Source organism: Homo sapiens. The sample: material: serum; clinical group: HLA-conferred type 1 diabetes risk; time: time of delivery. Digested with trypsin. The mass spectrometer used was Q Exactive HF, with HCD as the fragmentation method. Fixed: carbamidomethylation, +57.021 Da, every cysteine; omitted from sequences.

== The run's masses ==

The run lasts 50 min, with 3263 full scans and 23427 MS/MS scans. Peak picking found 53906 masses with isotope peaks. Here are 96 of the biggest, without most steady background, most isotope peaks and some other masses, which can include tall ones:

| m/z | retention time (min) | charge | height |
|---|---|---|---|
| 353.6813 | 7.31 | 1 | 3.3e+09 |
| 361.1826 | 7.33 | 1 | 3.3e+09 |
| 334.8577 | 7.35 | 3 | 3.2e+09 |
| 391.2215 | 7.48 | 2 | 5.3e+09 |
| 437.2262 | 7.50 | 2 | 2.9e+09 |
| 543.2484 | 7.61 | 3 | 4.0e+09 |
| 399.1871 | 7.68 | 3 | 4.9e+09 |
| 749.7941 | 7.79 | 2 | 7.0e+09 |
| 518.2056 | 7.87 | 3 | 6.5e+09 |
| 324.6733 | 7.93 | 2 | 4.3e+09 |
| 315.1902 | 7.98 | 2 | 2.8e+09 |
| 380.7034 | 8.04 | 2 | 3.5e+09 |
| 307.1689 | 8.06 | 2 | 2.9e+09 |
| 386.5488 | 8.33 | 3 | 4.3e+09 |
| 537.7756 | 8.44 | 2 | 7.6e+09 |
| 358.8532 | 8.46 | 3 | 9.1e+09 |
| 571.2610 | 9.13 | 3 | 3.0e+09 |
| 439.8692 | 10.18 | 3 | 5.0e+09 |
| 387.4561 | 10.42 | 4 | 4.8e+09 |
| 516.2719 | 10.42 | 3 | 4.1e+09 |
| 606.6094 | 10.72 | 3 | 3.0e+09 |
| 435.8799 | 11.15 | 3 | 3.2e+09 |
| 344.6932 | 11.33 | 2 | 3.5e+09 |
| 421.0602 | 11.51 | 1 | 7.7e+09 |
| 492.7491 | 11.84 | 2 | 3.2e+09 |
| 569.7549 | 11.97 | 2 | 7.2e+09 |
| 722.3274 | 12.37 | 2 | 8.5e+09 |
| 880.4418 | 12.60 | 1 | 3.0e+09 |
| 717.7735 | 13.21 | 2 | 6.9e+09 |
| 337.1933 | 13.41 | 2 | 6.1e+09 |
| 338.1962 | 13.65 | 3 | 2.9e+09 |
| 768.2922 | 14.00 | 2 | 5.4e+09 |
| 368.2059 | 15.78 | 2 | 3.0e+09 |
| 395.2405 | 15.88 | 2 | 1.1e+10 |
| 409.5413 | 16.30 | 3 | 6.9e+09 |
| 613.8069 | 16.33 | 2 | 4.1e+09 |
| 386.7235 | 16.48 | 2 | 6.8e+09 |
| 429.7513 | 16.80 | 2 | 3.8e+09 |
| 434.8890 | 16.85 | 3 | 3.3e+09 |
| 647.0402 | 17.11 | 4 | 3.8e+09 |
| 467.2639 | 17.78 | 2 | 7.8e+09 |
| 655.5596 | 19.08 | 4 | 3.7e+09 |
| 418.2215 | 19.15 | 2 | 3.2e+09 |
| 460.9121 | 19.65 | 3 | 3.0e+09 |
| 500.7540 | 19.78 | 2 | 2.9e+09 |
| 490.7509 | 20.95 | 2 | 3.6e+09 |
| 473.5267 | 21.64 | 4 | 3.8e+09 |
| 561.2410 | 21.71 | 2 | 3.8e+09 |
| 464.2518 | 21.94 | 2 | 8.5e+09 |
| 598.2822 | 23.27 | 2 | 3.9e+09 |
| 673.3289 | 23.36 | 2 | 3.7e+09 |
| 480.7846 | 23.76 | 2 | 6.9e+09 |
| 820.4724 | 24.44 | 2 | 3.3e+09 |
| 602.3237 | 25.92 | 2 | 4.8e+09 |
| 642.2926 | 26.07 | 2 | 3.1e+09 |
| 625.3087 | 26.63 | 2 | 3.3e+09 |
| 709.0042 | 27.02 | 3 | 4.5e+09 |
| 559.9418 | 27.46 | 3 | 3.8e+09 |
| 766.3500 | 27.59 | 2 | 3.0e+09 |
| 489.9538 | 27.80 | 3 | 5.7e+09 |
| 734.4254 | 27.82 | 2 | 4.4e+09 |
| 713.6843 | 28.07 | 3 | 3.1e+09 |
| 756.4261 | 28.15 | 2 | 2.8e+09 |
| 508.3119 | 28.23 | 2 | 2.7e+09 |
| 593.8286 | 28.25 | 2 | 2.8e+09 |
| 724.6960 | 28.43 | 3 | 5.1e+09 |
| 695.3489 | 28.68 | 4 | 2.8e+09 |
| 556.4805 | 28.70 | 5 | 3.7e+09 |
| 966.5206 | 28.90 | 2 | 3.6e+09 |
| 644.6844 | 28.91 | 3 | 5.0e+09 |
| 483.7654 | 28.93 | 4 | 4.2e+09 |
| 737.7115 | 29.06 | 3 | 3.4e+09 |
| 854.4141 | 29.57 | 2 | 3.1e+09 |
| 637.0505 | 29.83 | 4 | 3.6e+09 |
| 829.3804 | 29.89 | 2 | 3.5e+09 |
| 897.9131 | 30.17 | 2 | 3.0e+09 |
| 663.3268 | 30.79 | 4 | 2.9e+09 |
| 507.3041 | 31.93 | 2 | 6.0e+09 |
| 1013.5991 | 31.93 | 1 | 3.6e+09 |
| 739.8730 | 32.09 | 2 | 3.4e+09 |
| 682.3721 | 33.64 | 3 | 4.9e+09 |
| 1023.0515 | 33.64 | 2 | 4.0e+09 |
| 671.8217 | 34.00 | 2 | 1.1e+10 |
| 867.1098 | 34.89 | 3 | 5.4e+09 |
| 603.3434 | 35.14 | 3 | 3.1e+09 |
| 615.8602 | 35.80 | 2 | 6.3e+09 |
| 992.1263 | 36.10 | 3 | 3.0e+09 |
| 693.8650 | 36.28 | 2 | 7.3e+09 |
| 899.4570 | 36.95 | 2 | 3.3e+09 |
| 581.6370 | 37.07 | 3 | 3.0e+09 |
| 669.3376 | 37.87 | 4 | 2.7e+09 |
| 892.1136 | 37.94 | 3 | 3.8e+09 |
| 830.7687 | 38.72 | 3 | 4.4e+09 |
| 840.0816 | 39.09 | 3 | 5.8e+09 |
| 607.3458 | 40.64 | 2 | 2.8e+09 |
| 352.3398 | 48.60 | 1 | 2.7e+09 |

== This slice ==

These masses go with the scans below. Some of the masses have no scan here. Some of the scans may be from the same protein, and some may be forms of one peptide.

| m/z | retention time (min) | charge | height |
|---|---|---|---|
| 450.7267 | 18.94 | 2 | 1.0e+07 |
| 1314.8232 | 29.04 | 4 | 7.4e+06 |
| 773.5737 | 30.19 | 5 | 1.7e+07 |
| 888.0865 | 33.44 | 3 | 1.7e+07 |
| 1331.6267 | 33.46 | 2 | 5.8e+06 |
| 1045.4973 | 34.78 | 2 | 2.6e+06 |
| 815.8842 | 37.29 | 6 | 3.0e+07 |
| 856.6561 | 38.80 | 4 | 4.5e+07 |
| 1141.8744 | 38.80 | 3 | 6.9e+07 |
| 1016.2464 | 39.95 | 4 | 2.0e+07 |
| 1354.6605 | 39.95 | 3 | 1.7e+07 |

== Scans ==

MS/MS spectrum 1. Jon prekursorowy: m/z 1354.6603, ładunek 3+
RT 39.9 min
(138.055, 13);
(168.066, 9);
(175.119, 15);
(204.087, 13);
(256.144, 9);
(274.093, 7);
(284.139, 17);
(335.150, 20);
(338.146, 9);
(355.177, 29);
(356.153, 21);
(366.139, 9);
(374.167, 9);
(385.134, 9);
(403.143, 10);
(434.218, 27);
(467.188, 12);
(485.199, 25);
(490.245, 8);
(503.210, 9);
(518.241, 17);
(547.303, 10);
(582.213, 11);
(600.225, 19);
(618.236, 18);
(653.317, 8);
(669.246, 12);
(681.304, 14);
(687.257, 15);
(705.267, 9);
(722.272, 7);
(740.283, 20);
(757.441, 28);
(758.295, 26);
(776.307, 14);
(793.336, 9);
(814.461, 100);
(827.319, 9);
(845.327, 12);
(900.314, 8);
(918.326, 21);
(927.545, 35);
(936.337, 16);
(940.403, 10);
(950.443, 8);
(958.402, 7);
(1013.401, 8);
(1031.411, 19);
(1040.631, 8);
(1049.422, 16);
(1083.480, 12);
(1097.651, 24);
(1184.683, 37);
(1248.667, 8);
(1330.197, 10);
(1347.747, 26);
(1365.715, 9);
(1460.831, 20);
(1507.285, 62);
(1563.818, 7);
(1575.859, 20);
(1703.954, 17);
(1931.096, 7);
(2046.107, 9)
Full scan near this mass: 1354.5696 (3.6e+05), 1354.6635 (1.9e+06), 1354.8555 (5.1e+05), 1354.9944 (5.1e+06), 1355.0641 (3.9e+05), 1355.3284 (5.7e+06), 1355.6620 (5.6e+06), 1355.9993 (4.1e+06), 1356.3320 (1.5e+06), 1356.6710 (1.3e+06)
Ion assignments: 175.119 -> y(1)+ +R, 335.150 -> y(2)+ +C, 434.218 -> y(3)+ +V, 547.303 -> y(4)+ +I, 757.441 -> y(6)+ +PL, 814.461 -> y(7)+ +G, 927.545 -> y(8)+ +I, 1040.631 -> y(9)+ +L, 1097.651 -> y(10)+ +G, 1184.683 -> y(11)+ +S, 1347.747 -> y(12)+ +Y, 1460.831 -> y(13)+ +L, 1575.859 -> y(14)+ +D, 1703.954 -> y(15)+ +K, 1931.096 -> y(17)+ +QV, 2046.107 -> y(18)+ +D, 1248.667 -> y(22)++, 1330.197 -> y(23)++ +Y, 1365.715 -> y(24)++ +A, 1507.285 -> y(26)++ +PW, 1563.818 -> y(27)++ +I, 374.167 -> b(5)+, 503.210 -> b(6)+ +E, 618.236 -> b(7)+ +D, 705.267 -> b(8)+ +S, 776.307 -> b(9)+ +A, 936.337 -> b(10)+ +C, 1049.422 -> b(11)+ +I, 356.153 -> b(5)-H2O+, 485.199 -> b(6)-H2O+, 600.225 -> b(7)-H2O+, 687.257 -> b(8)-H2O+, 758.295 -> b(9)-H2O+, 918.326 -> b(10)-H2O+, 1031.411 -> b(11)-H2O+, 256.144 -> internal PW-CO, 284.139 -> internal PW, 355.177 -> internal PWA, 518.241 -> internal PWAY, 681.304 -> internal PWAYY
Proposed peptide: SGAGTEDSACIPWAYYSTVDQVKDLYSGLIGPLIVCR
Conf.: very high
Source protein: Ceruloplasmin (CP, P00450)

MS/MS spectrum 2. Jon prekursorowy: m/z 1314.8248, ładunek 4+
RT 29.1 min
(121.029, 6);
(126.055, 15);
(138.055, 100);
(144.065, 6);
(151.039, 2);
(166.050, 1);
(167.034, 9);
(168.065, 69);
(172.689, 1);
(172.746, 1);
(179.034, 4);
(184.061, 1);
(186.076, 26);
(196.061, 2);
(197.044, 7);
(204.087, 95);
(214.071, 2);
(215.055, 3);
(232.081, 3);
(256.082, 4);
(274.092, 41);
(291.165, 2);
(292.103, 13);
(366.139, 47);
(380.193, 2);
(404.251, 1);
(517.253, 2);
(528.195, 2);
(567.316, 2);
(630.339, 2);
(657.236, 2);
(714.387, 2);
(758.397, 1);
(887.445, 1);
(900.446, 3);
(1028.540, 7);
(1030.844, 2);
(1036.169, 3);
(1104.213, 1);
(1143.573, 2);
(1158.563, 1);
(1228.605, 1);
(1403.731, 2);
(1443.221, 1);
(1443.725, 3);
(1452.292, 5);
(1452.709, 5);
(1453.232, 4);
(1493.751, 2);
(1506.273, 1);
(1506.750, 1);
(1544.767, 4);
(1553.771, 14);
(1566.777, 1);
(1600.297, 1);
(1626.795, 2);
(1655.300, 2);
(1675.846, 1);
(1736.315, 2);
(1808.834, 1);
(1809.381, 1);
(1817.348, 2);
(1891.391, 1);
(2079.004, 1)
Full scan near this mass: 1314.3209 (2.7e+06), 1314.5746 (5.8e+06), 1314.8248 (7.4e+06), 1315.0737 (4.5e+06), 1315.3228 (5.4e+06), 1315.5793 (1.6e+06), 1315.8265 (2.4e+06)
Ion assignments: 291.165 -> y(3)+ +GSK, 404.251 -> y(4)+ +I, 567.316 -> y(5)+ +Y, 714.387 -> y(6)+ +F, 900.446 -> y(8)+ +GE, 1028.540 -> y(9)+ +K, 1143.573 -> y(10)+ +D, 1403.731 -> y(12)+ +FL, 1675.846 -> y(15)+ +SNA, 380.193 -> b(3)+ +ELH, 517.253 -> b(4)+ +H, 630.339 -> b(5)+ +L, 758.397 -> b(6)+ +Q, 887.445 -> b(7)+ +E, 1228.605 -> b(10)+ +QNV, 138.055 -> HexNAc fragment oxonium, 144.065 -> HexNAc fragment oxonium, 168.065 -> HexNAc-2H2O oxonium, 186.076 -> HexNAc-H2O oxonium, 204.087 -> HexNAc oxonium, 274.092 -> NeuAc-H2O oxonium, 292.103 -> NeuAc oxonium, 366.139 -> HexHexNAc oxonium, 528.195 -> Hex2HexNAc oxonium, 657.236 -> HexHexNAcNeuAc oxonium, 1036.169 -> Y1+++, 1553.771 -> Y1++, 1626.795 -> Y1+Fuc++, 1655.300 -> Y2++, 1736.315 -> Y3++, 1817.348 -> Y4++
Proposed peptide: ELHHLQEQN[Glycan:HexNAc4Hex5Fuc1NeuAc2]VSNAFLDKGEFYIGSK at M+2
Conf.: high
Source protein: Ceruloplasmin (CP, P00450)

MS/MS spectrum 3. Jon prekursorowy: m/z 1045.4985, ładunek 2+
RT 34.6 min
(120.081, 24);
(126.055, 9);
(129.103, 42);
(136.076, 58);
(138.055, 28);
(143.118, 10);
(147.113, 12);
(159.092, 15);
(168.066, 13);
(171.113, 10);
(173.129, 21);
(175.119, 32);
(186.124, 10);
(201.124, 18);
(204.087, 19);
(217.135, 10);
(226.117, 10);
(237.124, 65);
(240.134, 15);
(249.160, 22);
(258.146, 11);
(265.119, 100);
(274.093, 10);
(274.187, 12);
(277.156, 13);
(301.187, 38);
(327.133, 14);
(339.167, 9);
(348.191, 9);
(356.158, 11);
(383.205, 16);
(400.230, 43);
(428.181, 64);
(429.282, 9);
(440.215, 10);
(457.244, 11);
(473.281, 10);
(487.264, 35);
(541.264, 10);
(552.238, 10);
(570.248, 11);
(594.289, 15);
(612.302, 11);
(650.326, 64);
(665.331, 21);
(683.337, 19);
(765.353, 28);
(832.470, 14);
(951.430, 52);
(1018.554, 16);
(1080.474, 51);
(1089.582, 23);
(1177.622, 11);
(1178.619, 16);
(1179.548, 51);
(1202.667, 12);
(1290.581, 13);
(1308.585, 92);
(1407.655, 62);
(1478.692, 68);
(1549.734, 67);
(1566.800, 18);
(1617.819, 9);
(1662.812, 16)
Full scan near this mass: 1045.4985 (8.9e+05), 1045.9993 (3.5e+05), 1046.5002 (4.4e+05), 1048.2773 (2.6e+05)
Ion assignments: 175.119 -> y(1)+ +R, 400.230 -> y(3)+ +PQ, 487.264 -> y(4)+ +S, 650.326 -> y(5)+ +Y, 765.353 -> y(6)+ +D, 951.430 -> y(7)+ +W, 1080.474 -> y(8)+ +E, 1179.548 -> y(9)+ +V, 1308.585 -> y(10)+ +E, 1407.655 -> y(11)+ +V, 1478.692 -> y(12)+ +A, 1549.734 -> y(13)+ +A, 1662.812 -> y(14)+ +I, 265.119 -> b(2)+ +TY, 428.181 -> b(3)+ +Y, 541.264 -> b(4)+ +I, 612.302 -> b(5)+ +A, 683.337 -> b(6)+ +A, 383.205 -> y(3)-NH3+, 1290.581 -> y(10)-H2O+, 594.289 -> b(5)-H2O+, 665.331 -> b(6)-H2O+, 237.124 -> a(2)+, 143.118 -> internal AV-CO, 171.113 -> internal AV, 226.117 -> internal PQ, 249.160 -> internal YI-CO, 277.156 -> internal YI, 327.133 -> internal YY, 348.191 -> internal YIA, 440.215 -> internal YYI, 136.076 -> imm. Y, 159.092 -> imm. W
Proposed peptide: TYYIAAVEVEWDYSPQR
Conf.: very high
Source protein: Ceruloplasmin (CP, P00450)

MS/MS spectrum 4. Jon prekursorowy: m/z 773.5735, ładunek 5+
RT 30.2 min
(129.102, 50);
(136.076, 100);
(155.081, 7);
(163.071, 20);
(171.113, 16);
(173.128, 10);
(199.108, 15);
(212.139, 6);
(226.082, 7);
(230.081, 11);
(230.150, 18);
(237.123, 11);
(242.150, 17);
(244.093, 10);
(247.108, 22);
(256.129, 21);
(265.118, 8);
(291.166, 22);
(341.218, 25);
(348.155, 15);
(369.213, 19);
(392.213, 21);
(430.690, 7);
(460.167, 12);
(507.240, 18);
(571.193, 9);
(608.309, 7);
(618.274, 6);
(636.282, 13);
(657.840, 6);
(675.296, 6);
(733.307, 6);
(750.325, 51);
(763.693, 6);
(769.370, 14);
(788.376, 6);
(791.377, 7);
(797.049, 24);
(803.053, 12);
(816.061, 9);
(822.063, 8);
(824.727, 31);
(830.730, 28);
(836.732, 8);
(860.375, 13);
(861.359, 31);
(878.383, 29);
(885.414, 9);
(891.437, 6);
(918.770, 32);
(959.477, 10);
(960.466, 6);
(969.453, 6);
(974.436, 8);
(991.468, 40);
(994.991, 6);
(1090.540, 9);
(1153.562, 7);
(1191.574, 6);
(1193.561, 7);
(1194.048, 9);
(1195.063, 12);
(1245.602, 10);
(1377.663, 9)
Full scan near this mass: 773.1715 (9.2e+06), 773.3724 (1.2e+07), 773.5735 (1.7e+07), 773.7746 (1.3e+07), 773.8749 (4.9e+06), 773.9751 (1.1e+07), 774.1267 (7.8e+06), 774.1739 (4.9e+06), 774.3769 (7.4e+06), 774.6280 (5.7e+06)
Ion assignments: 163.071 -> y(2)+ +SG, 291.166 -> y(3)+ +K, 392.213 -> y(4)+ +T, 507.240 -> y(5)+ +D, 636.282 -> y(6)+ +E, 750.325 -> y(7)+ +N, 878.383 -> y(8)+ +Q, 991.468 -> y(9)+ +L, 1090.540 -> y(10)+ +V, 1191.574 -> y(11)+ +T, 199.108 -> b(2)+ +TP, 256.129 -> b(3)+ +G, 369.213 -> b(4)+ +I, 608.309 -> b(10)++, 657.840 -> b(11)++ +V, 959.477 -> b(16)++, 994.991 -> b(17)++ +A, 769.370 -> b(20)+++ +GME, 803.053 -> b(21)+++ +T, 836.732 -> b(22)+++ +T, 618.274 -> y(6)-H2O+, 860.375 -> y(8)-H2O+, 861.359 -> y(8)-NH3+, 430.690 -> y(8)-H2O++, 974.436 -> y(9)-NH3+, 1195.063 -> b(21)-H2O++, 1245.602 -> b(22)-H2O++, 171.113 -> a(2)+, 341.218 -> a(4)+, 155.081 -> internal PG, 212.139 -> internal TK-H2O, 226.082 -> internal NE-H2O, 230.150 -> internal TK, 237.123 -> internal TY-CO, 242.150 -> internal LQ, 244.093 -> internal NE, 247.108 -> internal TY-H2O, 265.118 -> internal TY, 460.167 -> internal NEDT, 136.076 -> imm. Y
Proposed peptide: TPGIWLLHCHVTDHIHAGMETTYTVLQNEDTKSG at M+2
Conf.: very high
Source protein: Ceruloplasmin (CP, P00450)

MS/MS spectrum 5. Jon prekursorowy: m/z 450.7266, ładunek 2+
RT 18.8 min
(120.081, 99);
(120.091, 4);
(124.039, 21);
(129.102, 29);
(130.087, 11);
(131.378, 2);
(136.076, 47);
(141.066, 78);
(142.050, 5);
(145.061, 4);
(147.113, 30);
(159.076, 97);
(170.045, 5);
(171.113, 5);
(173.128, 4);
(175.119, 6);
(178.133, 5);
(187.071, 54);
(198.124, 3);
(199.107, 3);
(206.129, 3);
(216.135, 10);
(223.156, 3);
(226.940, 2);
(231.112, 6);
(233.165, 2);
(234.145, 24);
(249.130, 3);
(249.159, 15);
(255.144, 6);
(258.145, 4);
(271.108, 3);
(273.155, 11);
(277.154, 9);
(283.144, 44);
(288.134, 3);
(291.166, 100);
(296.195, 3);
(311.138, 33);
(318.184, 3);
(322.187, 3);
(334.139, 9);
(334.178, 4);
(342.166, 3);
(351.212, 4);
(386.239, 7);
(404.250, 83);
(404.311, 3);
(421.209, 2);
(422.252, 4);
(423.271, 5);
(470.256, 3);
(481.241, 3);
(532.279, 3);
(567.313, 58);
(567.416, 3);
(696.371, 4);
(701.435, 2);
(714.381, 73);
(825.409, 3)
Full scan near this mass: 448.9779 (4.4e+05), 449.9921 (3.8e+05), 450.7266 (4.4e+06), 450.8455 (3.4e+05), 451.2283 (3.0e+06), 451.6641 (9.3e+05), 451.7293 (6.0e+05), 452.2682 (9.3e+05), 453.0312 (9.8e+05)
Ion assignments: 147.113 -> y(1)+ +K, 234.145 -> y(2)+ +S, 291.166 -> y(3)+ +G, 404.250 -> y(4)+ +I, 567.313 -> y(5)+ +Y, 714.381 -> y(6)+ +F, 187.071 -> b(2)+ +GE, 334.139 -> b(3)+ +F, 129.102 -> y(1)-H2O+, 130.087 -> y(1)-NH3+, 216.135 -> y(2)-H2O+, 273.155 -> y(3)-H2O+, 386.239 -> y(4)-H2O+, 696.371 -> y(6)-H2O+, 825.409 -> y(7)-H2O+, 159.076 -> a(2)+, 145.061 -> internal GS, 171.113 -> internal IG, 249.159 -> internal YI-CO, 258.145 -> internal IGS, 277.154 -> internal YI, 283.144 -> internal FY-CO, 311.138 -> internal FY, 334.178 -> internal YIG, 421.209 -> internal YIGS, 481.241 -> internal FYIG, 120.081 -> imm. F, 136.076 -> imm. Y
Proposed peptide: GEFYIGSK
Conf.: very high
Source protein: Ceruloplasmin (CP, P00450)

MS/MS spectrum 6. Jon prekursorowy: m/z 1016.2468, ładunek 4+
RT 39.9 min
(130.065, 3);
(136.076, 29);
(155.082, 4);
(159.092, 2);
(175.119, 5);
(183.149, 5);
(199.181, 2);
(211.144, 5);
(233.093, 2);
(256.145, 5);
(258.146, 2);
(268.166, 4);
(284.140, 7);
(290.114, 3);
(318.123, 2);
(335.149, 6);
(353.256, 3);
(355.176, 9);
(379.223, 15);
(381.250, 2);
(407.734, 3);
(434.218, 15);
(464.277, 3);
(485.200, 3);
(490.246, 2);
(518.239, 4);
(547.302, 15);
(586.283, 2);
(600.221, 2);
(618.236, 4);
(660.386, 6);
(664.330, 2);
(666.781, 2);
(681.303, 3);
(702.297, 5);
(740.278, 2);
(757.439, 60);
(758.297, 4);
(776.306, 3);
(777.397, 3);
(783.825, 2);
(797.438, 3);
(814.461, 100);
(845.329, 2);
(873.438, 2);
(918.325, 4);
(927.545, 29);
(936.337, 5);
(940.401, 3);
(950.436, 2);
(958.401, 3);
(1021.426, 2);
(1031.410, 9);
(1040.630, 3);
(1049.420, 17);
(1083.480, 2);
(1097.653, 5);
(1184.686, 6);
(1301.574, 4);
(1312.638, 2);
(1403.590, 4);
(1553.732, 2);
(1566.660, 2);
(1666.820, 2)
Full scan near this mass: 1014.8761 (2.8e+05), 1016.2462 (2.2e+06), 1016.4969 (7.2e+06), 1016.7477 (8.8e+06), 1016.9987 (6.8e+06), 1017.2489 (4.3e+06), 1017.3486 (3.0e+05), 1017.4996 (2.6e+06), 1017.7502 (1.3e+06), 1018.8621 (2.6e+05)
The same neutral mass as scan 1, at another charge and at about the same time. Shared peaks include that scan's y(3)+, y(4)+, y(6)+, y(7)+, y(8)+, y(9)+, y(10)+ and y(11)+.
Ion assignments: 175.119 -> y(1)+ +R, 335.149 -> y(2)+ +C, 434.218 -> y(3)+ +V, 547.302 -> y(4)+ +I, 660.386 -> y(5)+ +L, 757.439 -> y(6)+ +P, 379.223 -> y(6)++, 814.461 -> y(7)+ +G, 407.734 -> y(7)++, 927.545 -> y(8)+ +I, 464.277 -> y(8)++, 1040.630 -> y(9)+ +L, 1097.653 -> y(10)+ +G, 1184.686 -> y(11)+ +S, 618.236 -> b(7)+, 776.306 -> b(9)+ +SA, 936.337 -> b(10)+ +C, 1049.420 -> b(11)+ +I, 1403.590 -> b(14)+ +PWA, 1566.660 -> b(15)+ +Y, 1301.574 -> b(24)++, 318.123 -> y(2)-NH3+, 797.438 -> y(7)-NH3+, 485.200 -> b(6)-H2O+, 600.221 -> b(7)-H2O+, 758.297 -> b(9)-H2O+, 918.325 -> b(10)-H2O+, 1031.410 -> b(11)-H2O+, 1021.426 -> a(11)+, 155.082 -> internal GP, 183.149 -> internal IP-CO, 211.144 -> internal IP, 256.145 -> internal PW-CO, 258.146 -> internal SGL, 268.166 -> internal IGP, 284.140 -> internal PW, 355.176 -> internal PWA, 381.250 -> internal LIGP, 518.239 -> internal PWAY, 681.303 -> internal PWAYY, 136.076 -> imm. Y, 159.092 -> imm. W
Proposed peptide: SGAGTEDSACIPWAYYSTVDQVKDLYSGLIGPLIVCR
Conf.: very high
Source protein: Ceruloplasmin (CP, P00450)

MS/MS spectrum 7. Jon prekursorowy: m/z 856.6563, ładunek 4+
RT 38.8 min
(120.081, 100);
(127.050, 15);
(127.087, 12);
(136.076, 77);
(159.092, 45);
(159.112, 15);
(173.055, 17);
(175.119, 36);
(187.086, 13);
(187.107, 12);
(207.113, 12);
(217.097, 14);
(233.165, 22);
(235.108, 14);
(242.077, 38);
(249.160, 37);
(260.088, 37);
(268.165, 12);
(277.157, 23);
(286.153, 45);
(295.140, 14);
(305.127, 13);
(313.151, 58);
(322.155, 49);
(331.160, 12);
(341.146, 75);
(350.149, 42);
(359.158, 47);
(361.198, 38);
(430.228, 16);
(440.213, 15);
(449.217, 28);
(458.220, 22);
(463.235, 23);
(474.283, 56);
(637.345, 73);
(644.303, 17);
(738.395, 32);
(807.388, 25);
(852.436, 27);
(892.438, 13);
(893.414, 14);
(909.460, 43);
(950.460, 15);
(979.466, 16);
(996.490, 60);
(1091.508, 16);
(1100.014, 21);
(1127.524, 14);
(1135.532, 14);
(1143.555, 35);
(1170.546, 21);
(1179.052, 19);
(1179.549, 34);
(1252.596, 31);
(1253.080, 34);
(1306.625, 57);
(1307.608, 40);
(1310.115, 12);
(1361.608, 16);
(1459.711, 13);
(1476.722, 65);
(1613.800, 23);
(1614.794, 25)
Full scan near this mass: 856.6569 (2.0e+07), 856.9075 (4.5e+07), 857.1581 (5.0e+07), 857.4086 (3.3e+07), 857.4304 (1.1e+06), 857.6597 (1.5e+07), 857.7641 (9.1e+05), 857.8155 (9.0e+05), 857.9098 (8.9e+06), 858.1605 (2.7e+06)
Ion assignments: 175.119 -> y(1)+ +R, 361.198 -> y(2)+ +W, 474.283 -> y(3)+ +L, 637.345 -> y(4)+ +Y, 738.395 -> y(5)+ +T, 852.436 -> y(6)+ +N, 909.460 -> y(7)+ +G, 996.490 -> y(8)+ +S, 1143.555 -> y(9)+ +F, 1306.625 -> y(10)+ +Y, 1476.722 -> y(12)+ +GI, 1613.800 -> y(13)+ +H, 807.388 -> y(13)++, 1100.014 -> y(19)++, 1135.532 -> y(20)++ +A, 1179.052 -> y(21)++ +S, 1252.596 -> y(22)++ +F, 173.055 -> b(2)+ +GD, 260.088 -> b(3)+ +S, 359.158 -> b(4)+ +V, 458.220 -> b(5)+ +V, 644.303 -> b(6)+ +W, 892.438 -> y(7)-NH3+, 979.466 -> y(8)-NH3+, 1459.711 -> y(12)-NH3+, 1091.508 -> y(19)-NH3++, 1170.546 -> y(21)-NH3++, 242.077 -> b(3)-H2O+, 341.146 -> b(4)-H2O+, 440.213 -> b(5)-H2O+, 331.160 -> a(4)+, 430.228 -> a(5)+, 159.112 -> internal SV-CO, 187.107 -> internal SV, 207.113 -> internal FS-CO, 217.097 -> internal FS-H2O, 235.108 -> internal FS, 249.160 -> internal YL-CO, 277.157 -> internal YL, 286.153 -> internal VW, 322.155 -> internal WY-CO, 350.149 -> internal WY, 449.217 -> internal VWY, 463.235 -> internal WYL, 120.081 -> imm. F, 136.076 -> imm. Y, 159.092 -> imm. W, 1179.549 -> y(21)++ isotope, 1614.794 -> y(13)+ isotope
Proposed peptide: GDSVVWYLFSAGNEADVHGIYFSGNTYLWR
Conf.: very high
Source protein: Ceruloplasmin (CP, P00450)

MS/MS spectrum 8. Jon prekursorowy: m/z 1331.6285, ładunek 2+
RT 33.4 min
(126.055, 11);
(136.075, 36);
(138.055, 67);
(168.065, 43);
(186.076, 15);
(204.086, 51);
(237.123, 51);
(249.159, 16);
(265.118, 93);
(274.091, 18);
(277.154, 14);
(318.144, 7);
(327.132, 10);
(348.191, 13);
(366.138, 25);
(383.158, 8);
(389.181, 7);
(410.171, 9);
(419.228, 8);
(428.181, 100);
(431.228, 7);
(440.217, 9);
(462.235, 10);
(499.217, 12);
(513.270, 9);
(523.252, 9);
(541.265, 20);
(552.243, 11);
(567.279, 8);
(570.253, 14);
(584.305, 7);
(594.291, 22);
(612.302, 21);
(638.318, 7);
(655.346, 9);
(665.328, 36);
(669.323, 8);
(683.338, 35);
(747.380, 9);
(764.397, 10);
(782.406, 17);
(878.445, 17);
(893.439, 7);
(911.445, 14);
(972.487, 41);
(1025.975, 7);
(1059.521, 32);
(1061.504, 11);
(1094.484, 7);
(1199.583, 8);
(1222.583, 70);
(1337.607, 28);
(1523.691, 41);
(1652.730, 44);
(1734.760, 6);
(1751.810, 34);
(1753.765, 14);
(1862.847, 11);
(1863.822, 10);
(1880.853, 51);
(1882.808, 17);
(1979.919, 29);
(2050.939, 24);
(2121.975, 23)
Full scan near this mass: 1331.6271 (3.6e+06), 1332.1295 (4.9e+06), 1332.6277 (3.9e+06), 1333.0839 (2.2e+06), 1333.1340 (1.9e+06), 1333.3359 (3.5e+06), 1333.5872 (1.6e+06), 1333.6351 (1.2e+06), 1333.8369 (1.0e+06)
Against scan 3, the neutral mass is about 572.26 Da heavier. Recurring here: scan 3's b(2)+, b(3)+, b(4)+, b(5)+ and b(6)+. Shifted by that mass: scan 3's y(1)+ to 747.380 (y(5)+ here), y(3)+ to 972.487 (y(7)+ here), y(4)+ to 1059.521 (y(8)+ here), y(5)+ to 1222.583 (y(9)+ here), y(6)+ to 1337.607 (y(10)+ here).
Ion assignments: 462.235 -> y(3)+ +WEK, 747.380 -> y(5)+ +RE, 972.487 -> y(7)+ +PQ, 1059.521 -> y(8)+ +S, 1222.583 -> y(9)+ +Y, 1337.607 -> y(10)+ +D, 1523.691 -> y(11)+ +W, 1652.730 -> y(12)+ +E, 1751.810 -> y(13)+ +V, 1880.853 -> y(14)+ +E, 1979.919 -> y(15)+ +V, 2050.939 -> y(16)+ +A, 1025.975 -> y(16)++, 2121.975 -> y(17)+ +A, 1061.504 -> y(17)++, 1199.583 -> y(19)++ +YI, 265.118 -> b(2)+ +TY, 428.181 -> b(3)+ +Y, 541.265 -> b(4)+ +I, 612.302 -> b(5)+ +A, 683.338 -> b(6)+ +A, 782.406 -> b(7)+ +V, 911.445 -> b(8)+ +E, 1734.760 -> y(13)-NH3+, 1862.847 -> y(14)-H2O+, 1863.822 -> y(14)-NH3+, 410.171 -> b(3)-H2O+, 523.252 -> b(4)-H2O+, 594.291 -> b(5)-H2O+, 665.328 -> b(6)-H2O+, 764.397 -> b(7)-H2O+, 893.439 -> b(8)-H2O+, 237.123 -> a(2)+, 513.270 -> a(4)+, 584.305 -> a(5)+, 655.346 -> a(6)+, 249.159 -> internal YI-CO, 277.154 -> internal YI, 327.132 -> internal YY, 348.191 -> internal YIA, 419.228 -> internal YIAA, 440.217 -> internal YYI, 136.075 -> imm. Y
Proposed peptide: TYYIAAVEVEWDYSPQREWEK
Conf.: very high
Source protein: Ceruloplasmin (CP, P00450)

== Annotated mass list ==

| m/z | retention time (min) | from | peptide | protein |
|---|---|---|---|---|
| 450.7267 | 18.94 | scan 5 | GEFYIGSK | CP |
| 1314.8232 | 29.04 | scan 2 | ELHHLQEQN[Glycan:HexNAc4Hex5Fuc1NeuAc2]VSNAFLDKGEFYIGSK at M+2 | CP |
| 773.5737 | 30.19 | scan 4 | TPGIWLLHCHVTDHIHAGMETTYTVLQNEDTKSG at M+2 | CP |
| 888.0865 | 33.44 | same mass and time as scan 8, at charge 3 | TYYIAAVEVEWDYSPQREWEK | CP |
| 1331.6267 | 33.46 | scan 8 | TYYIAAVEVEWDYSPQREWEK | CP |
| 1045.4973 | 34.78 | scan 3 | TYYIAAVEVEWDYSPQR | CP |
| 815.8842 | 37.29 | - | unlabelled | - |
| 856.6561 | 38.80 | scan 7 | GDSVVWYLFSAGNEADVHGIYFSGNTYLWR | CP |
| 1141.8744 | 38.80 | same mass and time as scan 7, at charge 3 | GDSVVWYLFSAGNEADVHGIYFSGNTYLWR | CP |
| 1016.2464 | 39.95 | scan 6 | SGAGTEDSACIPWAYYSTVDQVKDLYSGLIGPLIVCR | CP |
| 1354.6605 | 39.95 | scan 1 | SGAGTEDSACIPWAYYSTVDQVKDLYSGLIGPLIVCR | CP |

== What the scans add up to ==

- Scans 1, 2, 3, 4, 5, 6, 7 and 8: 7 peptides of Ceruloplasmin (CP, P00450). These scans cover residues 639-668, 733-778, 865-901 and 1032-1065 of its 1065 residues.